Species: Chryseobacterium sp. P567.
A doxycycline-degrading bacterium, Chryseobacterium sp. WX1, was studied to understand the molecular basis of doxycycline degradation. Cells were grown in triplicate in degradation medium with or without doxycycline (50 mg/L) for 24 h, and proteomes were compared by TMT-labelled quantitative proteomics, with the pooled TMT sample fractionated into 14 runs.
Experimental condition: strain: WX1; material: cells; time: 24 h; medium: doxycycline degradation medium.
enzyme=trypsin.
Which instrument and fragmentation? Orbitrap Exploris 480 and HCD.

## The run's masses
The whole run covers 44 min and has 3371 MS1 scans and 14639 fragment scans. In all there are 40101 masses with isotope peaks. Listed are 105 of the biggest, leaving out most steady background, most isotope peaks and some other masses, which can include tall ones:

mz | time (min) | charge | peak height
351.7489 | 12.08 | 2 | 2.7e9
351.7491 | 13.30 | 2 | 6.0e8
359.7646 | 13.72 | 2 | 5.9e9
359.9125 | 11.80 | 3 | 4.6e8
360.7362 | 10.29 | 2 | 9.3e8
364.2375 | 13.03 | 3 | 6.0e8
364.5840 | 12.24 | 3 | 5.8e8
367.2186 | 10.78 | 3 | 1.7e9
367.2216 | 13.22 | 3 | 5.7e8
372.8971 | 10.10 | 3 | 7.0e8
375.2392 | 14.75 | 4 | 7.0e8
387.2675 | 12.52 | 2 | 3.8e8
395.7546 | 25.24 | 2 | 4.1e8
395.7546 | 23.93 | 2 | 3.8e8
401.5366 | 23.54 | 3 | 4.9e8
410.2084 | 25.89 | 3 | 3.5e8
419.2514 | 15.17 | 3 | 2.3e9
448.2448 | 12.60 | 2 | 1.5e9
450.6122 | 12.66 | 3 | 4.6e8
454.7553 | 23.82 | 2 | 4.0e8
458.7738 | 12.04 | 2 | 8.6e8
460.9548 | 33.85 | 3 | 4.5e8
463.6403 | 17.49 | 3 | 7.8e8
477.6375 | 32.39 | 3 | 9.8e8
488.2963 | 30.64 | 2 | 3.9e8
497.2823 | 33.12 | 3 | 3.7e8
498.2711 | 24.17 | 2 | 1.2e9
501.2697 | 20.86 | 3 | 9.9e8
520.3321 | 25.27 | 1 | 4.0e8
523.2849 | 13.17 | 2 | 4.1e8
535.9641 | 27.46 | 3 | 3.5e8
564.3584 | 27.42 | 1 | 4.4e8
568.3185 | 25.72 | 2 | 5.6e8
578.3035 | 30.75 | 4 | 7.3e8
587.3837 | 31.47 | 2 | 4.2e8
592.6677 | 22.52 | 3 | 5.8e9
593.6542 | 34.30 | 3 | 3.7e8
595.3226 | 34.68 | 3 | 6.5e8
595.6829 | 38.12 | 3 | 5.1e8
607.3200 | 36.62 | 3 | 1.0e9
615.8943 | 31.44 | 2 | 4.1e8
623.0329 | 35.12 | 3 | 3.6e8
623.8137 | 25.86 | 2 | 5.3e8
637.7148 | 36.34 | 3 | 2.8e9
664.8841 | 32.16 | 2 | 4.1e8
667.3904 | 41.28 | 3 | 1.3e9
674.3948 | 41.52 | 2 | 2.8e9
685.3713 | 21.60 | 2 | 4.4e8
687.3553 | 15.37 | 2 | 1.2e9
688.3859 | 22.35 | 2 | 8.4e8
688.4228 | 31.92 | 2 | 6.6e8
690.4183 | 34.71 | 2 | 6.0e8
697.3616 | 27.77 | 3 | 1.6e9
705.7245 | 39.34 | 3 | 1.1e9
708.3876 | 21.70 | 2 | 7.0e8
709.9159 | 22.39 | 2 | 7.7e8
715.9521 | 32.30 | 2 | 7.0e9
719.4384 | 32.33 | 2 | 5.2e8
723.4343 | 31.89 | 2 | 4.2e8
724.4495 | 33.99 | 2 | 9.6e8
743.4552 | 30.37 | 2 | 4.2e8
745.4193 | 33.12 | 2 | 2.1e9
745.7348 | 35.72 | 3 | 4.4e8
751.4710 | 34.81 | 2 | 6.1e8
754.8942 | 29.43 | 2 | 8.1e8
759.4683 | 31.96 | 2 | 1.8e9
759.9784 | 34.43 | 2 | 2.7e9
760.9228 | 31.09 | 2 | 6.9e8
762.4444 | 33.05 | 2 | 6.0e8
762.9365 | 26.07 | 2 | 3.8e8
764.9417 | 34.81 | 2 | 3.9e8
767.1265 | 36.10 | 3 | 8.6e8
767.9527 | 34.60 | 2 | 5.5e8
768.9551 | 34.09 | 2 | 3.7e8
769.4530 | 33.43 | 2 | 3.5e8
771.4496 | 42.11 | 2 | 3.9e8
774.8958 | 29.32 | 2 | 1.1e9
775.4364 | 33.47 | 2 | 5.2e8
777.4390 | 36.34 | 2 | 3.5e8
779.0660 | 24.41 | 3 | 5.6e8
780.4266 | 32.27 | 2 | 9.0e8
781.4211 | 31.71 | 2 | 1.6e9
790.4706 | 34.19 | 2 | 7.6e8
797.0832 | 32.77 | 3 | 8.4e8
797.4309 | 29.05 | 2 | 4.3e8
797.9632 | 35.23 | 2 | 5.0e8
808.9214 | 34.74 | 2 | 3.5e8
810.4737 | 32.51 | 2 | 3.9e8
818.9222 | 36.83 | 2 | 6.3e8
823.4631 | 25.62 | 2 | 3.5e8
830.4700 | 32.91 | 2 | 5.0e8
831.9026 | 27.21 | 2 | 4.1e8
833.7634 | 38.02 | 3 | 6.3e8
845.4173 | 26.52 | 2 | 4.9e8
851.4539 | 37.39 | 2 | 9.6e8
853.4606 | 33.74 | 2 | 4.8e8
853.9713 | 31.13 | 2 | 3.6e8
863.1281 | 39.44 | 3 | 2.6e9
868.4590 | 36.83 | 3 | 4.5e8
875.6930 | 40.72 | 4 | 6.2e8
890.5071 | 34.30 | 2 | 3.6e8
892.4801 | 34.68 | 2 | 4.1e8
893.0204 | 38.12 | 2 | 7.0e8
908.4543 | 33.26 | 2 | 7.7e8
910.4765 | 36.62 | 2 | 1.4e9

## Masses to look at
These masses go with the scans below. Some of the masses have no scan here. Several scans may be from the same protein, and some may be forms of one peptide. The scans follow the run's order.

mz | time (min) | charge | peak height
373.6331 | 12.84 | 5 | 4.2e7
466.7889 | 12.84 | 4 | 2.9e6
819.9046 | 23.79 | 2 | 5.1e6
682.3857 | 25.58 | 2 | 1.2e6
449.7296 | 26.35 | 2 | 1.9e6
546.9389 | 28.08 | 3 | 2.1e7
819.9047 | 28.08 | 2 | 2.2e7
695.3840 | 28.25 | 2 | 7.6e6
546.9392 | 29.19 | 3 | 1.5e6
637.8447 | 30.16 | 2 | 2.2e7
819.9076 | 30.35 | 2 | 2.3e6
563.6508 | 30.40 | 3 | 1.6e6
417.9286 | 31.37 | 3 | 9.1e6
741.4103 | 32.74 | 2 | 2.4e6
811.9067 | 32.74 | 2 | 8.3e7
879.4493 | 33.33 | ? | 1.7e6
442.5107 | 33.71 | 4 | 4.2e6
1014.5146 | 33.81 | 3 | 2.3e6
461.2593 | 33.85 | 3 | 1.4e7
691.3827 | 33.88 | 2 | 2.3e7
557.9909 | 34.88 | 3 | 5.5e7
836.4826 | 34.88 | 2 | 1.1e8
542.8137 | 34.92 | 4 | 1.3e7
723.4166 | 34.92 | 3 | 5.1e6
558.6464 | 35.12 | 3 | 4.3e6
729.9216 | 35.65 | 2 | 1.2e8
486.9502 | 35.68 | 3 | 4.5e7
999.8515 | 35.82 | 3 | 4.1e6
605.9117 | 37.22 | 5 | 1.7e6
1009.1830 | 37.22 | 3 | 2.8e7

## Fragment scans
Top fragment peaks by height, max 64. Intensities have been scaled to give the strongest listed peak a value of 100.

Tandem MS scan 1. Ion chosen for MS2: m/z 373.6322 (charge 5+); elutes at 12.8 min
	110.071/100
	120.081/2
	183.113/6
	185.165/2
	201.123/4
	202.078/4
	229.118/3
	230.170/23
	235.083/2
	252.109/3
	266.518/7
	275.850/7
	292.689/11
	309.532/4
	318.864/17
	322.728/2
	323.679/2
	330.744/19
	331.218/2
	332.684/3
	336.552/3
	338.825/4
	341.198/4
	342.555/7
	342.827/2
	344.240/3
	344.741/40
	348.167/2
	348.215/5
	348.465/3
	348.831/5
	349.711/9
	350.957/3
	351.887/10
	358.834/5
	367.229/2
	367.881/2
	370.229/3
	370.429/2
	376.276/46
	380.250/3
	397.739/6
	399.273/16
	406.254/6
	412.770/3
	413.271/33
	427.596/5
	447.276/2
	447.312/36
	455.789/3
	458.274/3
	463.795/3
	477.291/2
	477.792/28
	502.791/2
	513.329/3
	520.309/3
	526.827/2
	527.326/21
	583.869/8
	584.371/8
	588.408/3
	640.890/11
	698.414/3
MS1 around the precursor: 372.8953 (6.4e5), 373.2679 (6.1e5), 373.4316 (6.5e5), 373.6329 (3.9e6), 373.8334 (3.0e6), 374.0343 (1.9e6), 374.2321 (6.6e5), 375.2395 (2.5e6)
Assignment: (+229.16)-TK(+229.16)HEVINHAK(+229.16)
Estimated probability: 99%
Source protein: Zinc ribbon domain (EU348_08440, A0A411DLF6, Chryseobacterium indologenes)
Assignments:
m/z 110.07: immonium H
m/z 201.12: int(EV-CO)
m/z 229.12: int(EV)
m/z 230.17: cleaved tag
m/z 252.11: int(NH)
m/z 275.85: b3+++
m/z 292.69: y3++
m/z 318.86: b4+++
m/z 331.22: b1
m/z 341.20: y4-NH3++
m/z 344.74: b2++
m/z 349.71: y4++
m/z 351.89: b5+++
m/z 370.23: prec-NH3^5
m/z 370.43: prec-NH3^5 13C
m/z 376.28: y1
m/z 397.74: y5-NH3++
m/z 406.25: y5++
m/z 413.27: b3++
m/z 427.60: b7+++
m/z 447.28: y6-NH3++
m/z 447.31: y2
m/z 455.79: y6++
m/z 477.79: b4++
m/z 520.31: y7++
m/z 527.33: b5++
m/z 583.87: b6++
m/z 584.37: y3
m/z 640.89: b7++
m/z 698.41: y4

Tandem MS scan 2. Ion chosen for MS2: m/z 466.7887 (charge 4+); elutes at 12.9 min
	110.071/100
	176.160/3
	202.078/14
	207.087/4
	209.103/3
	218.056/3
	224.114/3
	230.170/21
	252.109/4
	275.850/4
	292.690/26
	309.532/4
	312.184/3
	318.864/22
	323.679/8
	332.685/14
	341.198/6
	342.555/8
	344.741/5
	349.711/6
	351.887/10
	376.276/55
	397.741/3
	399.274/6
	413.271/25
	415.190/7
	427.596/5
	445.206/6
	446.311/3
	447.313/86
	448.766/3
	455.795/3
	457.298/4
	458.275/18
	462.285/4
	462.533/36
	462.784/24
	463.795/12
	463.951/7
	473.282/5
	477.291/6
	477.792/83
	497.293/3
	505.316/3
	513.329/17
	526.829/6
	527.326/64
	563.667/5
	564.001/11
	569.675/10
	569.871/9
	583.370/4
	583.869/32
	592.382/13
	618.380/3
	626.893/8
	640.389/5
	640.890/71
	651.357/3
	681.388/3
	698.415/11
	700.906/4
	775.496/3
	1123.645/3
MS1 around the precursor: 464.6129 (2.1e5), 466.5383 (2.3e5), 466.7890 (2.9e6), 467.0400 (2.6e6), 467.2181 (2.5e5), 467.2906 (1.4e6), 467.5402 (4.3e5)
Same neutral mass as scan 1, in a different charge state and at about the same time. Shared peaks include that scan's b6++, b7++, b7+++, y1, y2, y3++, y4 and y4++.
Assignment: (+229.16)-TK(+229.16)HEVINHAK(+229.16)
Estimated probability: 99%
Source protein: Zinc ribbon domain (EU348_08440, A0A411DLF6, Chryseobacterium indologenes)
Assignments:
m/z 110.07: immonium H
m/z 209.10: int(HA)
m/z 224.11: int(NH-CO)
m/z 230.17: cleaved tag
m/z 252.11: int(NH)
m/z 275.85: b3+++
m/z 292.69: y3++
m/z 318.86: b4+++
m/z 341.20: y4-NH3++
m/z 344.74: b2++
m/z 349.71: y4++
m/z 351.89: b5+++
m/z 376.28: y1
m/z 397.74: y5-NH3++
m/z 413.27: b3++
m/z 427.60: b7+++
m/z 447.31: y2
m/z 462.29: prec-H2O++++
m/z 462.53: prec-NH3++++
m/z 462.78: prec-NH3++++ 13C
m/z 473.28: b8+++
m/z 477.79: b4++
m/z 527.33: b5++
m/z 583.87: b6++
m/z 640.89: b7++
m/z 681.39: y4-NH3
m/z 698.42: y4
m/z 700.91: b8-NH3++

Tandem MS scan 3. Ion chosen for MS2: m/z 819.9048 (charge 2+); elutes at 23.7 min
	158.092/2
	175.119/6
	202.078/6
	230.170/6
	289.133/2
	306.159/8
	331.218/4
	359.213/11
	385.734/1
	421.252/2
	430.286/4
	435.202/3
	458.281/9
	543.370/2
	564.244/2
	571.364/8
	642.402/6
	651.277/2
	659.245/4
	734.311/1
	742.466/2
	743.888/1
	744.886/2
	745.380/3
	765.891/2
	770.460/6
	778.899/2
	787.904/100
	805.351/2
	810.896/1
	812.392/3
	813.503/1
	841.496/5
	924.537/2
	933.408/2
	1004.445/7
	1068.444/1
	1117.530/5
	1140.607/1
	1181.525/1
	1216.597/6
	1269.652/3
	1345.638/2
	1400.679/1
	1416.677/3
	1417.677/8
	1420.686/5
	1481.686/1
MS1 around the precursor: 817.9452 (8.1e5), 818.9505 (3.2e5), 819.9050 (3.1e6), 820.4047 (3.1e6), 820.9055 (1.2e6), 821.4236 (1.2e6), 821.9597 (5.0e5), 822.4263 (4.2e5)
Assignment: (+229.16)-EVIAQAM(+15.99)SEEMR
Estimated probability: 99%
Source protein: Pyruvate dehydrogenase complex E1 component subunit beta (EU348_05510, A0A411DJY8, Chryseobacterium indologenes)
Assignments:
m/z 158.09: y1-NH3
m/z 175.12: y1
m/z 230.17: cleaved tag
m/z 289.13: y2-NH3
m/z 306.16: y2
m/z 331.22: a1
m/z 359.21: b1
m/z 430.29: a2
m/z 435.20: y3
m/z 458.28: b2
m/z 543.37: a3
m/z 564.24: y4
m/z 571.36: b3
m/z 642.40: b4
m/z 651.28: y5
m/z 734.31: y6-CH4SO
m/z 742.47: a5
m/z 770.46: b5
m/z 787.90: prec-CH4SO++
m/z 805.35: y7-CH4SO
m/z 810.90: prec-H2O++
m/z 813.50: a6
m/z 841.50: b6
m/z 924.54: b7-CH4SO
m/z 933.41: y8-CH4SO
m/z 1004.45: y9-CH4SO
m/z 1068.44: y9
m/z 1117.53: y10-CH4SO
m/z 1140.61: b9-CH4SO
m/z 1181.53: y10
m/z 1216.60: y11-CH4SO
m/z 1269.65: b10-CH4SO

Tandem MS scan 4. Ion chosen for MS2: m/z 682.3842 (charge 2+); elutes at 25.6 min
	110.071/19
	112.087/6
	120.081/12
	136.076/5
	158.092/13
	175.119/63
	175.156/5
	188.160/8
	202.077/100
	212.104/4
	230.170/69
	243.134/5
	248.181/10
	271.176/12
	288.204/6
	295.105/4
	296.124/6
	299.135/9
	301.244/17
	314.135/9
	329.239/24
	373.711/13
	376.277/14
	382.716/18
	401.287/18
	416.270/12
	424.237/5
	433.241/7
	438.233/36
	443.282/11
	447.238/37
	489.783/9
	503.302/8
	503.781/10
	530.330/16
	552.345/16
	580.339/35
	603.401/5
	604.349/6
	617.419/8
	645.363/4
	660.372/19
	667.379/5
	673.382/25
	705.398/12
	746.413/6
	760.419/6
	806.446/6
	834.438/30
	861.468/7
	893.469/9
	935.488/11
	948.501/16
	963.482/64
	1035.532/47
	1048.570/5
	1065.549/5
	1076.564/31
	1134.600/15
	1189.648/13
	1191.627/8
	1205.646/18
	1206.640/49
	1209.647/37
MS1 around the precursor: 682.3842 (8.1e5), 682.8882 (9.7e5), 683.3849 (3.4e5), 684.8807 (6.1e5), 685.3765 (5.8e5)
Assignment: (+229.16)-VSSTTEEILR
Estimated probability: 99%
Source protein: Toxic anion resistance protein (EU348_14695, A0A411DU48, Chryseobacterium indologenes)
Assignments:
m/z 112.09: immonium R-NH3
m/z 158.09: y1-NH3
m/z 175.12: y1
m/z 230.17: cleaved tag
m/z 271.18: y2-NH3
m/z 288.20: y2
m/z 301.24: a1
m/z 329.24: b1
m/z 401.29: y3
m/z 416.27: b2
m/z 503.30: b3
m/z 530.33: y4
m/z 604.35: b4
m/z 673.38: prec-H2O++
m/z 705.40: b5
m/z 760.42: y6
m/z 806.45: a6
m/z 834.44: b6
m/z 861.47: y7
m/z 935.49: a7
m/z 948.50: y8
m/z 963.48: b7
m/z 1035.53: y9
m/z 1048.57: a8
m/z 1076.56: b8
m/z 1189.65: b9

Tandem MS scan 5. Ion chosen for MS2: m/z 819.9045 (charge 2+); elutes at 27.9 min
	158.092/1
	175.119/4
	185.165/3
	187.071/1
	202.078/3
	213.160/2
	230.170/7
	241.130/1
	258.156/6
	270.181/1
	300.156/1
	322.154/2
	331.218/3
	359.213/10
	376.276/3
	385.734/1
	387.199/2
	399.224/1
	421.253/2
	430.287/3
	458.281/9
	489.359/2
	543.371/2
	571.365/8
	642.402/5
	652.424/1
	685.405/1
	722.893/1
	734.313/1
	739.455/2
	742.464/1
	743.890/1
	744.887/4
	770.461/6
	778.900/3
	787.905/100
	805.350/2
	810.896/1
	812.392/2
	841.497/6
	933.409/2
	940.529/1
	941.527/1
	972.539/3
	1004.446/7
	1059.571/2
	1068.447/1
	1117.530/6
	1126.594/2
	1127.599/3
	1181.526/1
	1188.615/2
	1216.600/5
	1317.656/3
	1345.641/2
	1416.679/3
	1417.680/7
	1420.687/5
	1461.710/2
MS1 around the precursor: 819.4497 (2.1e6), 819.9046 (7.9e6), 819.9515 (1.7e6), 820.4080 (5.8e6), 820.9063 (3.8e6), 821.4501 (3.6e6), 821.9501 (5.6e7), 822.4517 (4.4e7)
The same precursor as scan 3, but 4 min later. A modification may sit on another residue here, which would move the fragments between the two sites. Shared peaks include that scan's b2, b3, b4, b5, b6, y1, y9 and y10.
Assignment: (+229.16)-EVIAQAMSEEM(+15.99)R
Estimated probability: 99%
Source protein: Pyruvate dehydrogenase complex E1 component subunit beta (EU348_05510, A0A411DJY8, Chryseobacterium indologenes)
Assignments:
m/z 158.09: y1-NH3
m/z 175.12: y1
m/z 230.17: cleaved tag
m/z 258.16: y2-CH4SO
m/z 322.15: y2
m/z 331.22: a1
m/z 359.21: b1
m/z 387.20: y3-CH4SO
m/z 430.29: a2
m/z 458.28: b2
m/z 543.37: a3
m/z 571.37: b3
m/z 642.40: b4
m/z 734.31: y6-CH4SO
m/z 742.46: a5
m/z 770.46: b5
m/z 787.91: prec-CH4SO++
m/z 805.35: y7-CH4SO
m/z 810.90: prec-H2O++
m/z 841.50: b6
m/z 933.41: y8-CH4SO
m/z 972.54: b7
m/z 1004.45: y9-CH4SO
m/z 1059.57: b8
m/z 1068.45: y9
m/z 1117.53: y10-CH4SO
m/z 1181.53: y10
m/z 1188.62: b9
m/z 1216.60: y11-CH4SO
m/z 1317.66: b10

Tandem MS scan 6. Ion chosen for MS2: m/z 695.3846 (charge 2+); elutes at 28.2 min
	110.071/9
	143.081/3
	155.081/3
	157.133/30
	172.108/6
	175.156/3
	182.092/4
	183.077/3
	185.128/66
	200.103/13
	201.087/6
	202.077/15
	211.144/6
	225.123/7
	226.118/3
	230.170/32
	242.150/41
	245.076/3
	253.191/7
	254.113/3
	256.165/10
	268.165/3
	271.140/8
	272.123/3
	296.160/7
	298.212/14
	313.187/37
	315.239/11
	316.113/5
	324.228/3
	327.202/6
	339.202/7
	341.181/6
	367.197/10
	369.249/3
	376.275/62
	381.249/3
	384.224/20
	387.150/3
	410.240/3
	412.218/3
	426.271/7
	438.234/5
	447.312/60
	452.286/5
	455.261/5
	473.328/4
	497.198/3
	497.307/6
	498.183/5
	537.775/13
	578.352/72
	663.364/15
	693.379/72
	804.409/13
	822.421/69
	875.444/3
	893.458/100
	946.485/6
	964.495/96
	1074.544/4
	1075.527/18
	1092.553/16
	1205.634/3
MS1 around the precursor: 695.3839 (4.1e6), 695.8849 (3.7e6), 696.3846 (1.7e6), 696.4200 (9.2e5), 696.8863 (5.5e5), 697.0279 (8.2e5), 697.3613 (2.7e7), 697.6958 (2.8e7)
Assignment: LAIQAAEDMAK(+229.16)
Estimated probability: 50%
Could also be: LALQAAEDMAK(+229.16) (50%)
The I/L forms fit the peaks equally well.
Source protein: Pyruvate dehydrogenase complex E1 component subunit beta (EU348_05510, A0A411DJY8, Chryseobacterium indologenes)
Assignments, assuming the first:
m/z 143.08: int(AA)
m/z 157.13: a2
m/z 172.11: int(QA-CO)
m/z 183.08: int(AE-H2O)
m/z 185.13: b2
m/z 200.10: int(QA)
m/z 201.09: int(AE)
m/z 230.17: cleaved tag
m/z 242.15: int(IQ)
m/z 245.08: int(ED)
m/z 254.11: int(AAE-H2O)
m/z 271.14: int(QAA)
m/z 272.12: int(AAE)
m/z 298.21: b3
m/z 313.19: int(AIQ)
m/z 316.11: int(AED)
m/z 376.28: y1
m/z 384.22: int(AIQA)
m/z 387.15: int(AAED)
m/z 426.27: b4
m/z 447.31: y2
m/z 497.31: b5
m/z 537.78: y8-H2O++
m/z 578.35: y3
m/z 693.38: y4
m/z 804.41: y5-H2O
m/z 822.42: y5
m/z 875.44: y6-H2O
m/z 893.46: y6
m/z 946.49: y7-H2O
m/z 964.50: y7
m/z 1074.54: y8-H2O
m/z 1075.53: y8-NH3
m/z 1092.55: y8
m/z 1205.63: y9

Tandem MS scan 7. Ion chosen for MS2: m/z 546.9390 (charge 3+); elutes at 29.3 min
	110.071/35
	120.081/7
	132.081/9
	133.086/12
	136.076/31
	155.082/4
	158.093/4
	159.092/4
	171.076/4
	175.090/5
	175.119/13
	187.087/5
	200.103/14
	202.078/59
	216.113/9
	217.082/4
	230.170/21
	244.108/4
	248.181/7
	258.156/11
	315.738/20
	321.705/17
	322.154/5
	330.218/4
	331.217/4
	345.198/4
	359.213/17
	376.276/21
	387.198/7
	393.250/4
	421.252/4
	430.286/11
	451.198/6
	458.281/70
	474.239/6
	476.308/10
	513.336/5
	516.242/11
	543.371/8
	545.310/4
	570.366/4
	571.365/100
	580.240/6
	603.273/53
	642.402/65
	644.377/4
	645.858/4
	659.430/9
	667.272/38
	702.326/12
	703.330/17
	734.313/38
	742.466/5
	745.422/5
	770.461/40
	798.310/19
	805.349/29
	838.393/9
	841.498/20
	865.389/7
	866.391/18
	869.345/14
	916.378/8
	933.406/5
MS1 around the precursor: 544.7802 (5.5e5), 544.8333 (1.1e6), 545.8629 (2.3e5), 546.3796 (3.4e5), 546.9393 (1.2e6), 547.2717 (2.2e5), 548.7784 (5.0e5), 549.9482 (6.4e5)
Same neutral mass as scan 3, at another charge, but 6 min later. A modification may sit on another residue here, which would move the fragments between the two sites. Shared peaks include that scan's b1, b2, b3, b4, b5, b6 and y1.
Assignment: (+229.16)-EVIAQAMSEEM(+15.99)R
Estimated probability: 99%
Source protein: Pyruvate dehydrogenase complex E1 component subunit beta (EU348_05510, A0A411DJY8, Chryseobacterium indologenes)
Assignments:
m/z 158.09: y1-NH3
m/z 175.12: y1
m/z 200.10: int(AQ)
m/z 217.08: int(SE)
m/z 230.17: cleaved tag
m/z 258.16: y2-CH4SO
m/z 322.15: y2
m/z 331.22: a1
m/z 359.21: b1
m/z 387.20: y3-CH4SO
m/z 430.29: a2
m/z 451.20: y3
m/z 458.28: b2
m/z 516.24: y4-CH4SO
m/z 543.37: a3
m/z 571.37: b3
m/z 580.24: y4
m/z 603.27: y5-CH4SO
m/z 642.40: b4
m/z 667.27: y5
m/z 734.31: y6-CH4SO
m/z 742.47: a5
m/z 770.46: b5
m/z 798.31: y6
m/z 805.35: y7-CH4SO
m/z 841.50: b6
m/z 869.35: y7
m/z 933.41: y8-CH4SO

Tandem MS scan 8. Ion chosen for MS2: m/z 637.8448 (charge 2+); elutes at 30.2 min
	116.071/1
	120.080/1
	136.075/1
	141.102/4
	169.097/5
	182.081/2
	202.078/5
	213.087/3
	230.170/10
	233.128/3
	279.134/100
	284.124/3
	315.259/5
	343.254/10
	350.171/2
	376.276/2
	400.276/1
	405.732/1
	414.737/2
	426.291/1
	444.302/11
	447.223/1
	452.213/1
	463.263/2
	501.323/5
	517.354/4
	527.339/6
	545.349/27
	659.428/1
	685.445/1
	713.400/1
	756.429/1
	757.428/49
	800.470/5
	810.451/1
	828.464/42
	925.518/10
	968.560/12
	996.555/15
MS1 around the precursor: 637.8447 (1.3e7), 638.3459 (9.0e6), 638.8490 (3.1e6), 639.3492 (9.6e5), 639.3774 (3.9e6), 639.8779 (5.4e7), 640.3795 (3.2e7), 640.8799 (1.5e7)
Assignment: (+229.16)-ITTPDAPAPY
Estimated probability: 99%
Source protein: Pyruvate dehydrogenase complex E1 component subunit beta (EU348_05510, A0A411DJY8, Chryseobacterium indologenes)
Assignments:
m/z 136.08: immonium Y
m/z 141.10: int(AP-CO)
m/z 169.10: int(AP)
m/z 182.08: y1
m/z 213.09: int(PD)
m/z 230.17: cleaved tag
m/z 279.13: y2
m/z 284.12: int(PDA)
m/z 315.26: a1
m/z 343.25: b1
m/z 350.17: y3
m/z 426.29: b2-H2O
m/z 444.30: b2
m/z 447.22: y4
m/z 452.21: int(PDAPA)
m/z 517.35: a3
m/z 527.34: b3-H2O
m/z 545.35: b3
m/z 757.43: b5
m/z 800.47: a6
m/z 810.45: b6-H2O
m/z 828.46: b6
m/z 925.52: b7
m/z 968.56: a8
m/z 996.56: b8

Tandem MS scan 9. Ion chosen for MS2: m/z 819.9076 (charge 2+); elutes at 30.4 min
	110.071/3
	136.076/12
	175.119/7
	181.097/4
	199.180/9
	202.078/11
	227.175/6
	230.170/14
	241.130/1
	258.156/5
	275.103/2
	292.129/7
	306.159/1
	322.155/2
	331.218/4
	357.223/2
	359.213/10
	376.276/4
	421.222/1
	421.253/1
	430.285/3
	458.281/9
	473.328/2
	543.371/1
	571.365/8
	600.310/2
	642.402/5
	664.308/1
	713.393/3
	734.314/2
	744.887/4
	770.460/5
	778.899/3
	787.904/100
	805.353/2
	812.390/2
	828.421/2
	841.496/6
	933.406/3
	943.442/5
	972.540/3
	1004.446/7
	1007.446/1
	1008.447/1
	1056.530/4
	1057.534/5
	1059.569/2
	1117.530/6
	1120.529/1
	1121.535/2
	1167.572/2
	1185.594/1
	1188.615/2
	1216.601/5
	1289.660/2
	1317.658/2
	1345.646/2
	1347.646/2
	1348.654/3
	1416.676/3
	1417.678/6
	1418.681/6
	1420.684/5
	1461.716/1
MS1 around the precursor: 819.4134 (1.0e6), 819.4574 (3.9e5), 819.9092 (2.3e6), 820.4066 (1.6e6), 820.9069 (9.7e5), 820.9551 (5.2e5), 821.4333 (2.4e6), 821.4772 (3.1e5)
Same neutral mass as scan 7, at another charge. The peaks in common include that scan's b1, b2, b3, b4, b5, b6, y1 and y2.
Assignment: (+229.16)-EVIAQAMSEEM(+15.99)R
Estimated probability: 99%
Source protein: Pyruvate dehydrogenase complex E1 component subunit beta (EU348_05510, A0A411DJY8, Chryseobacterium indologenes)
Assignments:
m/z 175.12: y1
m/z 230.17: cleaved tag
m/z 258.16: y2-CH4SO
m/z 322.16: y2
m/z 331.22: a1
m/z 359.21: b1
m/z 430.29: a2
m/z 458.28: b2
m/z 543.37: a3
m/z 571.37: b3
m/z 642.40: b4
m/z 734.31: y6-CH4SO
m/z 770.46: b5
m/z 787.90: prec-CH4SO++
m/z 805.35: y7-CH4SO
m/z 841.50: b6
m/z 933.41: y8-CH4SO
m/z 972.54: b7
m/z 1004.45: y9-CH4SO
m/z 1059.57: b8
m/z 1117.53: y10-CH4SO
m/z 1188.62: b9
m/z 1216.60: y11-CH4SO
m/z 1289.66: a10
m/z 1317.66: b10

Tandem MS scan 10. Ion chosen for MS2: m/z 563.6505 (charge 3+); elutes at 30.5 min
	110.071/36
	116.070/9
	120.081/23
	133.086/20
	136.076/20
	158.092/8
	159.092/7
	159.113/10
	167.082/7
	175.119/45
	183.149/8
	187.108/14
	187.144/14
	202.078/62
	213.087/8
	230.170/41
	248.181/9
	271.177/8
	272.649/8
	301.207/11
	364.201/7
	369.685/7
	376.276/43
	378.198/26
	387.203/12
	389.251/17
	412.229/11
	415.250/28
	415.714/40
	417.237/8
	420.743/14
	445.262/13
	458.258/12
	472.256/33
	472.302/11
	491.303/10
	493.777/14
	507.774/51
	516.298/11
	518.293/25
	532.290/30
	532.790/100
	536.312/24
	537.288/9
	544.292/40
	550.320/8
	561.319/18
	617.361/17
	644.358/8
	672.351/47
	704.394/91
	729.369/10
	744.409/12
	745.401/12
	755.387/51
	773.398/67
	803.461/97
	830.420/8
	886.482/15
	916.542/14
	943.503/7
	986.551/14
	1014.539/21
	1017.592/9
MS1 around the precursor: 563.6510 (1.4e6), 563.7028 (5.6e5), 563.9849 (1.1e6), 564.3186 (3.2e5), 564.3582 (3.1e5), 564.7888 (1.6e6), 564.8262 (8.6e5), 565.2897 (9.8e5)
Assignment: (+229.16)-ANEQTIVSVETLR
Estimated probability: 99%
Source protein: Toxic anion resistance protein (EU348_14695, A0A411DU48, Chryseobacterium indologenes)
Assignments:
m/z 158.09: y1-NH3
m/z 159.11: int(VS-CO)
m/z 175.12: y1
m/z 187.11: int(VS)
m/z 230.17: cleaved tag
m/z 271.18: y2-NH3
m/z 301.21: b1
m/z 389.25: y3
m/z 415.25: b2
m/z 516.30: a3
m/z 518.29: y4
m/z 544.29: b3
m/z 617.36: y5
m/z 644.36: a4
m/z 672.35: b4
m/z 704.39: y6
m/z 745.40: a5
m/z 755.39: b5-H2O
m/z 773.40: b5
m/z 803.46: y7
m/z 886.48: b6
m/z 916.54: y8
m/z 1017.59: y9

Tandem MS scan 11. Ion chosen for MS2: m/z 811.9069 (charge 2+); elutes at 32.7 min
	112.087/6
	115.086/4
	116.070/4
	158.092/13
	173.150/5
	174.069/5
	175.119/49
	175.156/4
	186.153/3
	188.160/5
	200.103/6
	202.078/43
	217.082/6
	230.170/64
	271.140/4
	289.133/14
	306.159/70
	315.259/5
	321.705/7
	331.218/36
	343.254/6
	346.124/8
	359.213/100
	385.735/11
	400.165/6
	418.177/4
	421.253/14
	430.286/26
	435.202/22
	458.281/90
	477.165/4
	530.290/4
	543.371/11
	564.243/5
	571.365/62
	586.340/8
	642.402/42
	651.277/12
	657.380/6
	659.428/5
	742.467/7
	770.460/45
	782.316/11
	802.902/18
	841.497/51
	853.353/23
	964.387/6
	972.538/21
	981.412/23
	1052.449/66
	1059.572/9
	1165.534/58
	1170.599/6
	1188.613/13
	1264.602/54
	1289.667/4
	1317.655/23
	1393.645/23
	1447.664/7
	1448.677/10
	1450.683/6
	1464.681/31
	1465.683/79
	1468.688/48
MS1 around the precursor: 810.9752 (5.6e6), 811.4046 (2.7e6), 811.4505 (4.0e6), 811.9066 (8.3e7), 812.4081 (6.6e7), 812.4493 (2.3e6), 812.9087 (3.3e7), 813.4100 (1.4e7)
Against scan 5, the neutral mass is about 16.00 Da lighter. The peaks in common include that scan's b4, b5, b6, b7, b8, b9, b10 and y1. Moved by the same mass: that scan's y2 to 306.16, y9 to 1052.45, y10 to 1165.53.
Assignment: (+229.16)-EVIAQAMSEEMR
Estimated probability: 99%
Source protein: Pyruvate dehydrogenase complex E1 component subunit beta (EU348_05510, A0A411DJY8, Chryseobacterium indologenes)
Assignments:
m/z 112.09: immonium R-NH3
m/z 158.09: y1-NH3
m/z 175.12: y1
m/z 200.10: int(AQ)
m/z 217.08: int(SE)
m/z 230.17: cleaved tag
m/z 271.14: int(AQA)
m/z 289.13: y2-NH3
m/z 306.16: y2
m/z 331.22: a1
m/z 346.12: int(SEE)
m/z 359.21: b1
m/z 418.18: y3-NH3
m/z 430.29: a2
m/z 435.20: y3
m/z 458.28: b2
m/z 477.17: int(MSEE)
m/z 543.37: a3
m/z 564.24: y4
m/z 571.37: b3
m/z 642.40: b4
m/z 651.28: y5
m/z 742.47: a5
m/z 770.46: b5
m/z 782.32: y6
m/z 802.90: prec-H2O++
m/z 841.50: b6
m/z 853.35: y7
m/z 964.39: y8-NH3
m/z 972.54: b7
m/z 981.41: y8
m/z 1052.45: y9
m/z 1059.57: b8
m/z 1165.53: y10
m/z 1170.60: b9-H2O
m/z 1188.61: b9
m/z 1264.60: y11
m/z 1289.67: a10
m/z 1317.66: b10

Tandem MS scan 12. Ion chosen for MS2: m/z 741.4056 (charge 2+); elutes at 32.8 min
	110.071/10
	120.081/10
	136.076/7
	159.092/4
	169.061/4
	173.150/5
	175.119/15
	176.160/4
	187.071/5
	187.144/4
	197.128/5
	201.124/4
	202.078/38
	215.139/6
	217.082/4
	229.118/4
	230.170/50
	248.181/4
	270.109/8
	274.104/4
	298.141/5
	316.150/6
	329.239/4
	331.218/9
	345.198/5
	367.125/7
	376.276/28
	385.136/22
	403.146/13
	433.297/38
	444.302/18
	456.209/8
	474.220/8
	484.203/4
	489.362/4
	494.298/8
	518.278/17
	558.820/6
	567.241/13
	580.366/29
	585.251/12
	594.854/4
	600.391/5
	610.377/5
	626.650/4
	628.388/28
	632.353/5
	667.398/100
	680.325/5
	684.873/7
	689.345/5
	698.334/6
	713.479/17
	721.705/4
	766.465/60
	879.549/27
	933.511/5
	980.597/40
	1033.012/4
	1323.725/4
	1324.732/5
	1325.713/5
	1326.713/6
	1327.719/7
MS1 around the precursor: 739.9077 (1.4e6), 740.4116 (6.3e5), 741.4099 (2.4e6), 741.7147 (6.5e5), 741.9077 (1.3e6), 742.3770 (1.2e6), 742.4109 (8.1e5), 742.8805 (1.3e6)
Assignment: EGTDVTLVSFGK(+229.16)
Estimated probability: 99%
Source protein: Pyruvate dehydrogenase complex E1 component subunit beta (EU348_05510, A0A411DJY8, Chryseobacterium indologenes) (or a close relative)
Assignments:
m/z 120.08: immonium F
m/z 169.06: b2-H2O
m/z 187.07: b2
m/z 187.14: int(TL-CO)
m/z 197.13: int(TL-H2O)
m/z 201.12: int(VT)
m/z 215.14: int(TL)
m/z 217.08: int(TD)
m/z 230.17: cleaved tag
m/z 270.11: b3-H2O
m/z 274.10: int(GTD)
m/z 298.14: int(TDV-H2O)
m/z 316.15: int(TDV)
m/z 376.28: y1
m/z 385.14: b4-H2O
m/z 403.15: b4
m/z 433.30: y2
m/z 484.20: b5-H2O
m/z 580.37: y3
m/z 585.25: b6-H2O
m/z 667.40: y4
m/z 698.33: b7-H2O
m/z 766.47: y5
m/z 879.55: y6
m/z 980.60: y7

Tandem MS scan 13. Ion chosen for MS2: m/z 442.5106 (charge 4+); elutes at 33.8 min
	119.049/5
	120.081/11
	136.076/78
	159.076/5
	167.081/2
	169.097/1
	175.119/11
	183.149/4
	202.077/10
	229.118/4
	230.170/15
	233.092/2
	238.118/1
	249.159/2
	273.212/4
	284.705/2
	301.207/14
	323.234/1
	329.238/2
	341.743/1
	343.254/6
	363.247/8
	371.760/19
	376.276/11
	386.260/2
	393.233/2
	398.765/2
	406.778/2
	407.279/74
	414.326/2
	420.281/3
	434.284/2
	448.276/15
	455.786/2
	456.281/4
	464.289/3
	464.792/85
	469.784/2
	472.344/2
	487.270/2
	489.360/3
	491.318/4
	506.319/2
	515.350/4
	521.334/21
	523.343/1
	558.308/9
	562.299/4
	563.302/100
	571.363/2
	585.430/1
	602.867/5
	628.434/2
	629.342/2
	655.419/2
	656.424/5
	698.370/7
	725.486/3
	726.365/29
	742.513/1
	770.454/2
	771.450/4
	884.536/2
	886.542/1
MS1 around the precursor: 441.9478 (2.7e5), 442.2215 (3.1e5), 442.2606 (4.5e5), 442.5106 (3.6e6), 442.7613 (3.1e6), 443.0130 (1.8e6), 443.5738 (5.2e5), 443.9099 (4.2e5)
Assignment: (+229.16)-AFDYLDAPIK(+229.16)R
Estimated probability: 99%
Source protein: Pyruvate dehydrogenase complex E1 component subunit beta (EU348_05510, A0A411DJY8, Chryseobacterium indologenes)
Assignments:
m/z 120.08: immonium F
m/z 136.08: immonium Y
m/z 169.10: int(AP)
m/z 175.12: y1
m/z 229.12: int(LD)
m/z 230.17: cleaved tag
m/z 273.21: a1
m/z 301.21: b1
m/z 323.23: y3++
m/z 363.25: y4-NH3++
m/z 371.76: y4++
m/z 398.77: y5-NH3++
m/z 407.28: y5++
m/z 420.28: a2
m/z 448.28: b2
m/z 455.79: y6-H2O++
m/z 456.28: y6-NH3++
m/z 464.79: y6++
m/z 515.35: y2-NH3
m/z 521.33: y7++
m/z 563.30: b3
m/z 602.87: y8++
m/z 628.43: y3-NH3
m/z 698.37: a4
m/z 725.49: y4-NH3
m/z 726.37: b4
m/z 742.51: y4

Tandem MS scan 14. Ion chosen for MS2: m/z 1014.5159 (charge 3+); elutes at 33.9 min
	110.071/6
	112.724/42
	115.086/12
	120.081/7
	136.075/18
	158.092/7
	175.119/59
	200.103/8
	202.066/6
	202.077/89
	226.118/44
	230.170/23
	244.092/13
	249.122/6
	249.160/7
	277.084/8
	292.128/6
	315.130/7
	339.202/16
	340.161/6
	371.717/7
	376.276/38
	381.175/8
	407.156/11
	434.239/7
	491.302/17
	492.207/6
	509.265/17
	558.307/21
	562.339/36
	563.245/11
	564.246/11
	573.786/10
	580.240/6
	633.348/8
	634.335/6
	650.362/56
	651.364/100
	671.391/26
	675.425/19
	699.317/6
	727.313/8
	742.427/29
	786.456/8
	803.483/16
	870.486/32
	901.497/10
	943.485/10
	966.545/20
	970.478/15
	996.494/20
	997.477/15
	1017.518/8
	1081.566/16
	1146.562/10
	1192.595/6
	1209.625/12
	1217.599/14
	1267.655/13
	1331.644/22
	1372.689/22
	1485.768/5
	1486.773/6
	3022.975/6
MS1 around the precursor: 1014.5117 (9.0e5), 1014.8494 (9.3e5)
Assignment: (+229.16)-AAGELAQM(+15.99)EANPQIYQDYQIADK(+229.16)
Estimated probability: 99%
Source protein: Toxic anion resistance protein (EU348_14695, A0A411DU48, Chryseobacterium indologenes)
Assignments:
m/z 136.08: immonium Y
m/z 230.17: cleaved tag
m/z 315.13: int(EAN)
m/z 339.20: int(PQI)
m/z 340.16: int(NPQ)
m/z 376.28: y1
m/z 407.16: int(YQD)
m/z 491.30: y2
m/z 558.31: b4
m/z 562.34: y3
m/z 671.39: b5
m/z 675.43: y4
m/z 742.43: b6
m/z 786.46: y5-NH3
m/z 803.48: y5
m/z 870.49: b7
m/z 966.55: y6
m/z 1017.52: b8
m/z 1081.57: y7
m/z 1146.56: b9
m/z 1192.60: y8-NH3
m/z 1209.63: y8
m/z 1217.60: b10
m/z 1331.64: b11
m/z 1372.69: y9
m/z 1485.77: y10
m/z 1486.77: y10 13C

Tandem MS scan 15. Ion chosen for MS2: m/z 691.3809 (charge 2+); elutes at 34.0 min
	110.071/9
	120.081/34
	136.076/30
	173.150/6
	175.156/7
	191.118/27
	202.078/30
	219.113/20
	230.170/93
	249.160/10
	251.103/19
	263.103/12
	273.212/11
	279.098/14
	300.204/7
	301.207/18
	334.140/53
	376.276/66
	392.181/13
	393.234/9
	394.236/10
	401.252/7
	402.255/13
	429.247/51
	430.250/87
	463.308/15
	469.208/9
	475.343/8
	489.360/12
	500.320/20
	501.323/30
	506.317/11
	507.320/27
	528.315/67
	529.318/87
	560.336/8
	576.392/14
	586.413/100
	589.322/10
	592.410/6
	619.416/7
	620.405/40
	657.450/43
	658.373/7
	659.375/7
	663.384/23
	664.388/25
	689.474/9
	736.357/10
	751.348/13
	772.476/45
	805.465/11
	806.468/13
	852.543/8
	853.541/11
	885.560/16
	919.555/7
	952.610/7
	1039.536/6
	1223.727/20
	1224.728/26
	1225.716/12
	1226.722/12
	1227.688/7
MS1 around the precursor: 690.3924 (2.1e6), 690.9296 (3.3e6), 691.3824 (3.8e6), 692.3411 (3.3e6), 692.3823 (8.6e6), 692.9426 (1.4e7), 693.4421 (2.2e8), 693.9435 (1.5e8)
Assignment: AFDYLDAPIK(+229.16)
Estimated probability: 99%
Source protein: Pyruvate dehydrogenase complex E1 component subunit beta (EU348_05510, A0A411DJY8, Chryseobacterium indologenes)
Assignments:
m/z 120.08: immonium F
m/z 136.08: immonium Y
m/z 191.12: a2
m/z 219.11: b2
m/z 230.17: cleaved tag
m/z 334.14: b3
m/z 376.28: y1
m/z 392.18: int(DYL)
m/z 489.36: y2
m/z 586.41: y3
m/z 657.45: y4
m/z 772.48: y5
m/z 885.56: y6

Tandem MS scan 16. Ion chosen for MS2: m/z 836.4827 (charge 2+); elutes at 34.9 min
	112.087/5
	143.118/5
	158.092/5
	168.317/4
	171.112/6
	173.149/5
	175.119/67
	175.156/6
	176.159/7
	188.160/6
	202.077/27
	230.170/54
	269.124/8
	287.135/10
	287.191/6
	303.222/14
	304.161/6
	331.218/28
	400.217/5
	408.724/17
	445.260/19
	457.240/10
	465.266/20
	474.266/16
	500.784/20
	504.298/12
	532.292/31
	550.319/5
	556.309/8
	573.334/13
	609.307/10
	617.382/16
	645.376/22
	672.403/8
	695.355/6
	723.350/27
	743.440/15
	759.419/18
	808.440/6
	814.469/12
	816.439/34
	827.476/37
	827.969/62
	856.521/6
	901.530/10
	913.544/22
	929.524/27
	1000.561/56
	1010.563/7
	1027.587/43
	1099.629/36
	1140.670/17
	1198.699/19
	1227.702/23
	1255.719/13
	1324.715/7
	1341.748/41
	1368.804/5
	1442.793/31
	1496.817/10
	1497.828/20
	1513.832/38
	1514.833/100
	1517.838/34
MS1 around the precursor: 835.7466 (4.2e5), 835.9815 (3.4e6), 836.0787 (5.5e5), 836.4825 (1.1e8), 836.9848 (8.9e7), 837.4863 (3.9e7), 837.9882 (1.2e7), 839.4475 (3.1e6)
Assignment: (+229.16)-TNSINGLAVVGLER
Estimated probability: 99%
Source protein: Zinc ribbon domain (EU348_08440, A0A411DLF6, Chryseobacterium indologenes)
Assignments:
m/z 112.09: immonium R-NH3
m/z 143.12: int(GL-CO)
m/z 158.09: y1-NH3
m/z 171.11: int(GL)
m/z 175.12: y1
m/z 230.17: cleaved tag
m/z 287.14: y2-NH3
m/z 303.22: a1
m/z 304.16: y2
m/z 331.22: b1
m/z 400.22: y3-NH3
m/z 445.26: b2
m/z 457.24: y4-NH3
m/z 474.27: y4
m/z 504.30: a3
m/z 532.29: b3
m/z 556.31: y5-NH3
m/z 573.33: y5
m/z 617.38: a4
m/z 645.38: b4
m/z 672.40: y6
m/z 743.44: y7
m/z 759.42: b5
m/z 816.44: b6
m/z 827.48: prec-H2O++
m/z 827.97: prec-NH3++
m/z 856.52: y8
m/z 901.53: a7
m/z 913.54: y9
m/z 929.52: b7
m/z 1000.56: b8
m/z 1010.56: y10-NH3
m/z 1027.59: y10
m/z 1099.63: b9
m/z 1140.67: y11
m/z 1198.70: b10
m/z 1227.70: y12
m/z 1255.72: b11
m/z 1324.72: y13-NH3
m/z 1341.75: y13
m/z 1368.80: b12

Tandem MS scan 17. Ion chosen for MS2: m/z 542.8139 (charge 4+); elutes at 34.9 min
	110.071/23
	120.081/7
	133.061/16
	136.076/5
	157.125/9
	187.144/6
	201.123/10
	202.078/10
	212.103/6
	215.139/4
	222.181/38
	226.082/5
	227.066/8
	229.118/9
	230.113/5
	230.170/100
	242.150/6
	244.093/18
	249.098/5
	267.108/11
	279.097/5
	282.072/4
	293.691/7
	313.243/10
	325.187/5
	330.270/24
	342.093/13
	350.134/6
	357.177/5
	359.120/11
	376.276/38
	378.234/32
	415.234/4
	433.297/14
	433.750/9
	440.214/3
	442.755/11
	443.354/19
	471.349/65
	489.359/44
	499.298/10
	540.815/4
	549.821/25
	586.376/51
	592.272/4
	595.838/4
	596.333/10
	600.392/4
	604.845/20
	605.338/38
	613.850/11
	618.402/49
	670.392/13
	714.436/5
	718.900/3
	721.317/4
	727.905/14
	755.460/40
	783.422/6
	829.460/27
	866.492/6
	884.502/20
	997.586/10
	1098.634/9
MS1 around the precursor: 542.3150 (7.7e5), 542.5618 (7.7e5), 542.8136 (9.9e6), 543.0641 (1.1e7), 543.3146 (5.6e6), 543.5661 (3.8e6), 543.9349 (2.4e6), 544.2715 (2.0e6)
Assignment: K(+229.16)LDQDLQTLEHELK(+229.16)
Estimated probability: 98%
Source protein: Toxic anion resistance protein (EU348_14695, A0A411DU48, Chryseobacterium indologenes)
Assignments:
m/z 110.07: immonium H
m/z 187.14: int(TL-CO)
m/z 201.12: int(LD-CO)
m/z 212.10: int(QT-H2O)
m/z 215.14: int(TL)
m/z 229.12: int(LD)
m/z 230.11: int(QT)
m/z 230.17: cleaved tag
m/z 242.15: int(LQ)
m/z 244.09: int(DQ)
m/z 249.10: int(EH-H2O)
m/z 267.11: int(EH)
m/z 293.69: b3++
m/z 330.27: a1
m/z 357.18: int(LDQ)
m/z 359.12: int(DQD)
m/z 376.28: y1
m/z 378.23: y4++
m/z 415.23: b5++
m/z 433.75: y5-H2O++
m/z 442.76: y5++
m/z 443.35: a2
m/z 471.35: b2
m/z 489.36: y2
m/z 499.30: y6++
m/z 540.82: y7-H2O++
m/z 549.82: y7++
m/z 586.38: b3
m/z 600.39: y3-H2O
m/z 604.85: y8-H2O++
m/z 605.34: y8-NH3++
m/z 613.85: y8++
m/z 618.40: y3
m/z 670.39: y9++
m/z 714.44: b4
m/z 718.90: y10-H2O++
m/z 727.91: y10++
m/z 755.46: y4
m/z 783.42: y11-NH3++
m/z 829.46: b5
m/z 866.49: y5-H2O
m/z 884.50: y5
m/z 997.59: y6
m/z 1098.63: y7

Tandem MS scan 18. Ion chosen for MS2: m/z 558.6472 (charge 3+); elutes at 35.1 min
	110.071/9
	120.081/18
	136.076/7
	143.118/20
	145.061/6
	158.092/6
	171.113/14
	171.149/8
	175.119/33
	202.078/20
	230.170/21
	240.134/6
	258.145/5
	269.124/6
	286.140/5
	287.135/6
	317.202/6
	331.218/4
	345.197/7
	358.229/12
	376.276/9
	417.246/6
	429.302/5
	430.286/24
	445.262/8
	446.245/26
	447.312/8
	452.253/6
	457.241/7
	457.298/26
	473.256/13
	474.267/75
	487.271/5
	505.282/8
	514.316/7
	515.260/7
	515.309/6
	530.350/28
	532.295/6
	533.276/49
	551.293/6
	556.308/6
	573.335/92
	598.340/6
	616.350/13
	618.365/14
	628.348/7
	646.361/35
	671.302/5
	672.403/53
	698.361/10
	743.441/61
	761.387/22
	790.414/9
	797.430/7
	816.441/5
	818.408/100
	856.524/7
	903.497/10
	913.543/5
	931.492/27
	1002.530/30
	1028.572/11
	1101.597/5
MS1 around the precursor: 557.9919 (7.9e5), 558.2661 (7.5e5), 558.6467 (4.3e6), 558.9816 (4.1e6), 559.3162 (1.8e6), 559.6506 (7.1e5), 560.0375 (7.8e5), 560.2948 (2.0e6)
Against scan 16, the neutral mass is about 1.97 Da heavier. The peaks in common include scan 16's b1, y1, y4, y5, y6, y7, y8 and y9. Shifted by that mass: scan 16's b5 to 761.39, b6 to 818.41, b7 to 931.49, b8 to 1002.53, b9 to 1101.60.
Assignment: (+229.16)-TN(+0.98)SIN(+0.98)GLAVVGLER
Estimated probability: 98%
Source protein: Zinc ribbon domain (EU348_08440, A0A411DLF6, Chryseobacterium indologenes)
Assignments:
m/z 143.12: int(GL-CO)
m/z 158.09: y1-NH3
m/z 171.11: int(GL)
m/z 175.12: y1
m/z 230.17: cleaved tag
m/z 286.14: int(IN(+0.98)G)
m/z 287.14: y2-NH3
m/z 331.22: b1
m/z 417.25: y3
m/z 446.25: b2
m/z 457.24: y4-NH3
m/z 474.27: y4
m/z 505.28: a3
m/z 515.26: b3-H2O
m/z 533.28: b3
m/z 556.31: y5-NH3
m/z 573.34: y5
m/z 618.37: a4
m/z 628.35: b4-H2O
m/z 646.36: b4
m/z 672.40: y6
m/z 743.44: y7
m/z 761.39: b5
m/z 790.41: a6
m/z 818.41: b6
m/z 856.52: y8
m/z 903.50: a7
m/z 913.54: y9
m/z 931.49: b7
m/z 1002.53: b8
m/z 1028.57: y10
m/z 1101.60: b9

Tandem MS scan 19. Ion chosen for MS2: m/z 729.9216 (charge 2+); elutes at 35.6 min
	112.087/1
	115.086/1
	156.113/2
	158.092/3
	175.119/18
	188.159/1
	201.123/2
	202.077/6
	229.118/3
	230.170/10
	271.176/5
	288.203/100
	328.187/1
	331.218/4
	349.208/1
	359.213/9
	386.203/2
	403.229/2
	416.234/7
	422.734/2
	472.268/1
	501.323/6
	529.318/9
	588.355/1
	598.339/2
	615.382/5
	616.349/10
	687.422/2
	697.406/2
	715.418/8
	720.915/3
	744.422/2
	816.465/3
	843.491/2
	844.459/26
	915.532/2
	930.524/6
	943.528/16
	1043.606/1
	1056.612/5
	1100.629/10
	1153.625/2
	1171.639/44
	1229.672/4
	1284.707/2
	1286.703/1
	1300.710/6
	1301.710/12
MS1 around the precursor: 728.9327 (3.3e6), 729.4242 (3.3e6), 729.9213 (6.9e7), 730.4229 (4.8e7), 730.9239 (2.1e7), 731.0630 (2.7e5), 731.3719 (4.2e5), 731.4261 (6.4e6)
Assignment: (+229.16)-EGISVEVIDLR
Estimated probability: 99%
Source protein: Pyruvate dehydrogenase complex E1 component subunit beta (EU348_05510, A0A411DJY8, Chryseobacterium indologenes)
Assignments:
m/z 112.09: immonium R-NH3
m/z 158.09: y1-NH3
m/z 175.12: y1
m/z 201.12: int(IS)
m/z 229.12: int(VE)
m/z 230.17: cleaved tag
m/z 271.18: y2-NH3
m/z 288.20: y2
m/z 328.19: int(VEV)
m/z 331.22: a1
m/z 359.21: b1
m/z 386.20: y3-NH3
m/z 403.23: y3
m/z 416.23: b2
m/z 501.32: a3
m/z 529.32: b3
m/z 588.36: a4
m/z 598.34: b4-H2O
m/z 615.38: y5
m/z 616.35: b4
m/z 687.42: a5
m/z 697.41: b5-H2O
m/z 715.42: b5
m/z 720.92: prec-H2O++
m/z 744.42: y6
m/z 816.47: a6
m/z 843.49: y7
m/z 844.46: b6
m/z 915.53: a7
m/z 930.52: y8
m/z 943.53: b7
m/z 1043.61: y9
m/z 1056.61: b8
m/z 1100.63: y10
m/z 1153.63: b9-H2O
m/z 1171.64: b9

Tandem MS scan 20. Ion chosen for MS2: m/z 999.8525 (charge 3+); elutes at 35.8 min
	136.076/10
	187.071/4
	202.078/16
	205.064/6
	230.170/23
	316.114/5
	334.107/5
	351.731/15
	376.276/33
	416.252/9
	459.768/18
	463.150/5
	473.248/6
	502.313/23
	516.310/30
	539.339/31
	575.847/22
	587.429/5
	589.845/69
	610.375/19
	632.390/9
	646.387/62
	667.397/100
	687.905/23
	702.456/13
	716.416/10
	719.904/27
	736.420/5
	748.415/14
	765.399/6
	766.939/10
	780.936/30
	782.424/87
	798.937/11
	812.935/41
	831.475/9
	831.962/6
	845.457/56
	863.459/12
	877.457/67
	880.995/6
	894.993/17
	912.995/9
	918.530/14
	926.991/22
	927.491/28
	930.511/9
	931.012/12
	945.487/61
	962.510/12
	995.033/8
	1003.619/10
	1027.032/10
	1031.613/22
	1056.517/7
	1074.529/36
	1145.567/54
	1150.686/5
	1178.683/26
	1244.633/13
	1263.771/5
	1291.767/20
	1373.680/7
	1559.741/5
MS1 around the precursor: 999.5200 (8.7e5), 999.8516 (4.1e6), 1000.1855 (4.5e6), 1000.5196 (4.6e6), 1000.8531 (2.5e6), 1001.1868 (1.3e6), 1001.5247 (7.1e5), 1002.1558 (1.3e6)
Assignment: (+229.16)-K(+229.16)DESIYLMGEEVAEYN(+0.98)GAYK(+229.16)
Estimated probability: 99%
Source protein: Pyruvate dehydrogenase complex E1 component subunit beta (EU348_05510, A0A411DJY8, Chryseobacterium indologenes)
Assignments:
m/z 136.08: immonium Y
m/z 187.07: int(GE)
m/z 230.17: cleaved tag
m/z 316.11: int(GEE)
m/z 351.73: b2++
m/z 376.28: y1
m/z 416.25: b3++
m/z 459.77: b4++
m/z 473.25: y6++
m/z 516.31: b5++
m/z 539.34: y2
m/z 587.43: b1
m/z 610.38: y3
m/z 667.40: y4
m/z 702.46: b2
m/z 719.90: b8++
m/z 748.42: b9++
m/z 765.40: y5-NH3
m/z 782.42: y5
m/z 812.94: b10++
m/z 877.46: b11++
m/z 918.53: b4
m/z 926.99: b12++
m/z 927.49: b12++ 13C
m/z 945.49: y6
m/z 962.51: b13++
m/z 1003.62: a5
m/z 1027.03: b14++
m/z 1031.61: b5
m/z 1056.52: y7-H2O
m/z 1074.53: y7
m/z 1145.57: y8
m/z 1244.63: y9
m/z 1373.68: y10
m/z 1559.74: y12

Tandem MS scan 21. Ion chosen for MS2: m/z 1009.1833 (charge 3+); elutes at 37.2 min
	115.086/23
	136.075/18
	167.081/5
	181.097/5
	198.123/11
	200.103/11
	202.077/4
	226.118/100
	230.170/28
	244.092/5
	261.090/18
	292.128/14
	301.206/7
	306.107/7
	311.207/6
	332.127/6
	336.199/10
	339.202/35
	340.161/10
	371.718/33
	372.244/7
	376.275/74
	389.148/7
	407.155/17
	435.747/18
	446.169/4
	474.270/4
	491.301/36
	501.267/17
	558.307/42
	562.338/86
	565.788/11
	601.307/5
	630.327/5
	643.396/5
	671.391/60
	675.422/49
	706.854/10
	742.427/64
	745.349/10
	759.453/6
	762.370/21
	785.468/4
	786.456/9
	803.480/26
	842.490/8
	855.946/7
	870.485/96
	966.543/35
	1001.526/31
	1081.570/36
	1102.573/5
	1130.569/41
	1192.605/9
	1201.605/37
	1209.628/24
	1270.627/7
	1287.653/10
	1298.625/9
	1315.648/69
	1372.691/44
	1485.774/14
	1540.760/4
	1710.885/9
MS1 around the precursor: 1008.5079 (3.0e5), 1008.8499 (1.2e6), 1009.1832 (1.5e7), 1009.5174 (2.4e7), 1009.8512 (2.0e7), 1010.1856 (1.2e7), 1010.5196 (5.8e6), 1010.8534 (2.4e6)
Compared with scan 14, the neutral mass is about 16.00 Da lighter. Recurring here: scan 14's y3, y4, y5, y6, y7, y8, y9 and y10. Moved by the same mass: scan 14's b8 to 1001.53, b9 to 1130.57, b10 to 1201.61, b11 to 1315.65.
Assignment: (+229.16)-AAGELAQMEANPQIYQDYQIADK(+229.16)
Estimated probability: 99%
Source protein: Toxic anion resistance protein (EU348_14695, A0A411DU48, Chryseobacterium indologenes)
Assignments:
m/z 136.08: immonium Y
m/z 198.12: int(PQ-CO)
m/z 200.10: int(AQ)
m/z 226.12: int(PQ)
m/z 230.17: cleaved tag
m/z 244.09: int(QD)
m/z 261.09: int(ME)
m/z 292.13: int(YQ)
m/z 301.21: b1
m/z 332.13: int(MEA)
m/z 339.20: int(PQI)
m/z 340.16: int(NPQ)
m/z 372.24: b2
m/z 376.28: y1
m/z 389.15: int(QME)
m/z 407.16: int(YQD)
m/z 446.17: int(MEAN)
m/z 474.27: y2-NH3
m/z 491.30: y2
m/z 558.31: b4
m/z 562.34: y3
m/z 630.33: int(PQIYQ)
m/z 643.40: a5
m/z 671.39: b5
m/z 675.42: y4
m/z 742.43: b6
m/z 745.35: int(PQIYQD)
m/z 785.47: y5-H2O
m/z 786.46: y5-NH3
m/z 803.48: y5
m/z 842.49: a7
m/z 855.95: y12++
m/z 870.49: b7
m/z 966.54: y6
m/z 1001.53: b8
m/z 1081.57: y7
m/z 1102.57: a9
m/z 1130.57: b9
m/z 1192.61: y8-NH3
m/z 1201.61: b10
m/z 1209.63: y8
m/z 1287.65: a11
m/z 1298.63: b11-NH3
m/z 1315.65: b11
m/z 1372.69: y9
m/z 1485.77: y10
m/z 1540.76: b13
m/z 1710.89: y12

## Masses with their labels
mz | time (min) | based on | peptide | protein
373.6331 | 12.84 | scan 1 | (+229.16)-TK(+229.16)HEVINHAK(+229.16) | Zinc ribbon domain (A0A411DLF6)
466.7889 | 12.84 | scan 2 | (+229.16)-TK(+229.16)HEVINHAK(+229.16) | Zinc ribbon domain (A0A411DLF6)
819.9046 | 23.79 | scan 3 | (+229.16)-EVIAQAM(+15.99)SEEMR | Pyruvate dehydrogenase complex E1 component subunit beta (A0A411DJY8)
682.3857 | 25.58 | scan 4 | (+229.16)-VSSTTEEILR | Toxic anion resistance protein (A0A411DU48)
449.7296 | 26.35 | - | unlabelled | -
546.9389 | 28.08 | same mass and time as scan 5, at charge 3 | (+229.16)-EVIAQAMSEEM(+15.99)R | Pyruvate dehydrogenase complex E1 component subunit beta (A0A411DJY8)
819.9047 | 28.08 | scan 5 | (+229.16)-EVIAQAMSEEM(+15.99)R | Pyruvate dehydrogenase complex E1 component subunit beta (A0A411DJY8)
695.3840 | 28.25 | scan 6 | LAIQAAEDMAK(+229.16) (I or L uncertain) | Pyruvate dehydrogenase complex E1 component subunit beta (A0A411DJY8)
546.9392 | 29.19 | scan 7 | (+229.16)-EVIAQAMSEEM(+15.99)R | Pyruvate dehydrogenase complex E1 component subunit beta (A0A411DJY8)
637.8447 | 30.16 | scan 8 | (+229.16)-ITTPDAPAPY | Pyruvate dehydrogenase complex E1 component subunit beta (A0A411DJY8)
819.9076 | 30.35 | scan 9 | (+229.16)-EVIAQAMSEEM(+15.99)R | Pyruvate dehydrogenase complex E1 component subunit beta (A0A411DJY8)
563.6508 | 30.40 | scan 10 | (+229.16)-ANEQTIVSVETLR | Toxic anion resistance protein (A0A411DU48)
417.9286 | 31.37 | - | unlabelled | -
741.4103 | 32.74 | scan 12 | EGTDVTLVSFGK(+229.16) | Pyruvate dehydrogenase complex E1 component subunit beta (A0A411DJY8) (or a close relative)
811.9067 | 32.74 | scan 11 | (+229.16)-EVIAQAMSEEMR | Pyruvate dehydrogenase complex E1 component subunit beta (A0A411DJY8)
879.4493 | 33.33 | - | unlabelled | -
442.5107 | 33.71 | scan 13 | (+229.16)-AFDYLDAPIK(+229.16)R | Pyruvate dehydrogenase complex E1 component subunit beta (A0A411DJY8)
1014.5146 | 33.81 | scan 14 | (+229.16)-AAGELAQM(+15.99)EANPQIYQDYQIADK(+229.16) | Toxic anion resistance protein (A0A411DU48)
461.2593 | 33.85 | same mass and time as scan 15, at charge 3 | AFDYLDAPIK(+229.16) | Pyruvate dehydrogenase complex E1 component subunit beta (A0A411DJY8)
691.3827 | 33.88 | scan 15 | AFDYLDAPIK(+229.16) | Pyruvate dehydrogenase complex E1 component subunit beta (A0A411DJY8)
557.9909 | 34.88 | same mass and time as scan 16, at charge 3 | (+229.16)-TNSINGLAVVGLER | Zinc ribbon domain (A0A411DLF6)
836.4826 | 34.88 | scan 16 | (+229.16)-TNSINGLAVVGLER | Zinc ribbon domain (A0A411DLF6)
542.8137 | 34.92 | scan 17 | K(+229.16)LDQDLQTLEHELK(+229.16) | Toxic anion resistance protein (A0A411DU48)
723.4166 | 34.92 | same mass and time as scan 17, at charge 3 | K(+229.16)LDQDLQTLEHELK(+229.16) | Toxic anion resistance protein (A0A411DU48)
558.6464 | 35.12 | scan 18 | (+229.16)-TN(+0.98)SIN(+0.98)GLAVVGLER | Zinc ribbon domain (A0A411DLF6)
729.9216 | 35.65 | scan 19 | (+229.16)-EGISVEVIDLR | Pyruvate dehydrogenase complex E1 component subunit beta (A0A411DJY8)
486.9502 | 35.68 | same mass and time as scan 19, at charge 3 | (+229.16)-EGISVEVIDLR | Pyruvate dehydrogenase complex E1 component subunit beta (A0A411DJY8)
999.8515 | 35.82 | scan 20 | (+229.16)-K(+229.16)DESIYLMGEEVAEYN(+0.98)GAYK(+229.16) | Pyruvate dehydrogenase complex E1 component subunit beta (A0A411DJY8)
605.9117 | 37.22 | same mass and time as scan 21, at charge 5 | (+229.16)-AAGELAQMEANPQIYQDYQIADK(+229.16) | Toxic anion resistance protein (A0A411DU48)
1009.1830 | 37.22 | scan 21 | (+229.16)-AAGELAQMEANPQIYQDYQIADK(+229.16) | Toxic anion resistance protein (A0A411DU48)

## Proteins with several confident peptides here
- Scans 1, 2, 16 and 18: 2 peptides of Zinc ribbon domain (EU348_08440, A0A411DLF6, Chryseobacterium indologenes). These scans cover residues 70-79 and 192-205 of its 258 residues.
- Scans 3, 5, 6, 7, 8, 9, 11, 12, 13, 15, 19 and 20: 8 peptides of Pyruvate dehydrogenase complex E1 component subunit beta (EU348_05510, A0A411DJY8, Chryseobacterium indologenes). These scans cover residues 8-39, 200-211, 215-236 and 280-300 of its 326 residues. 1 of the peptides could also come from a close relative.
- Scans 4, 10, 14, 17 and 21: 4 peptides of Toxic anion resistance protein (EU348_14695, A0A411DU48, Chryseobacterium indologenes). These scans cover residues 187-209, 285-294, 310-322 and 348-361 of its 366 residues.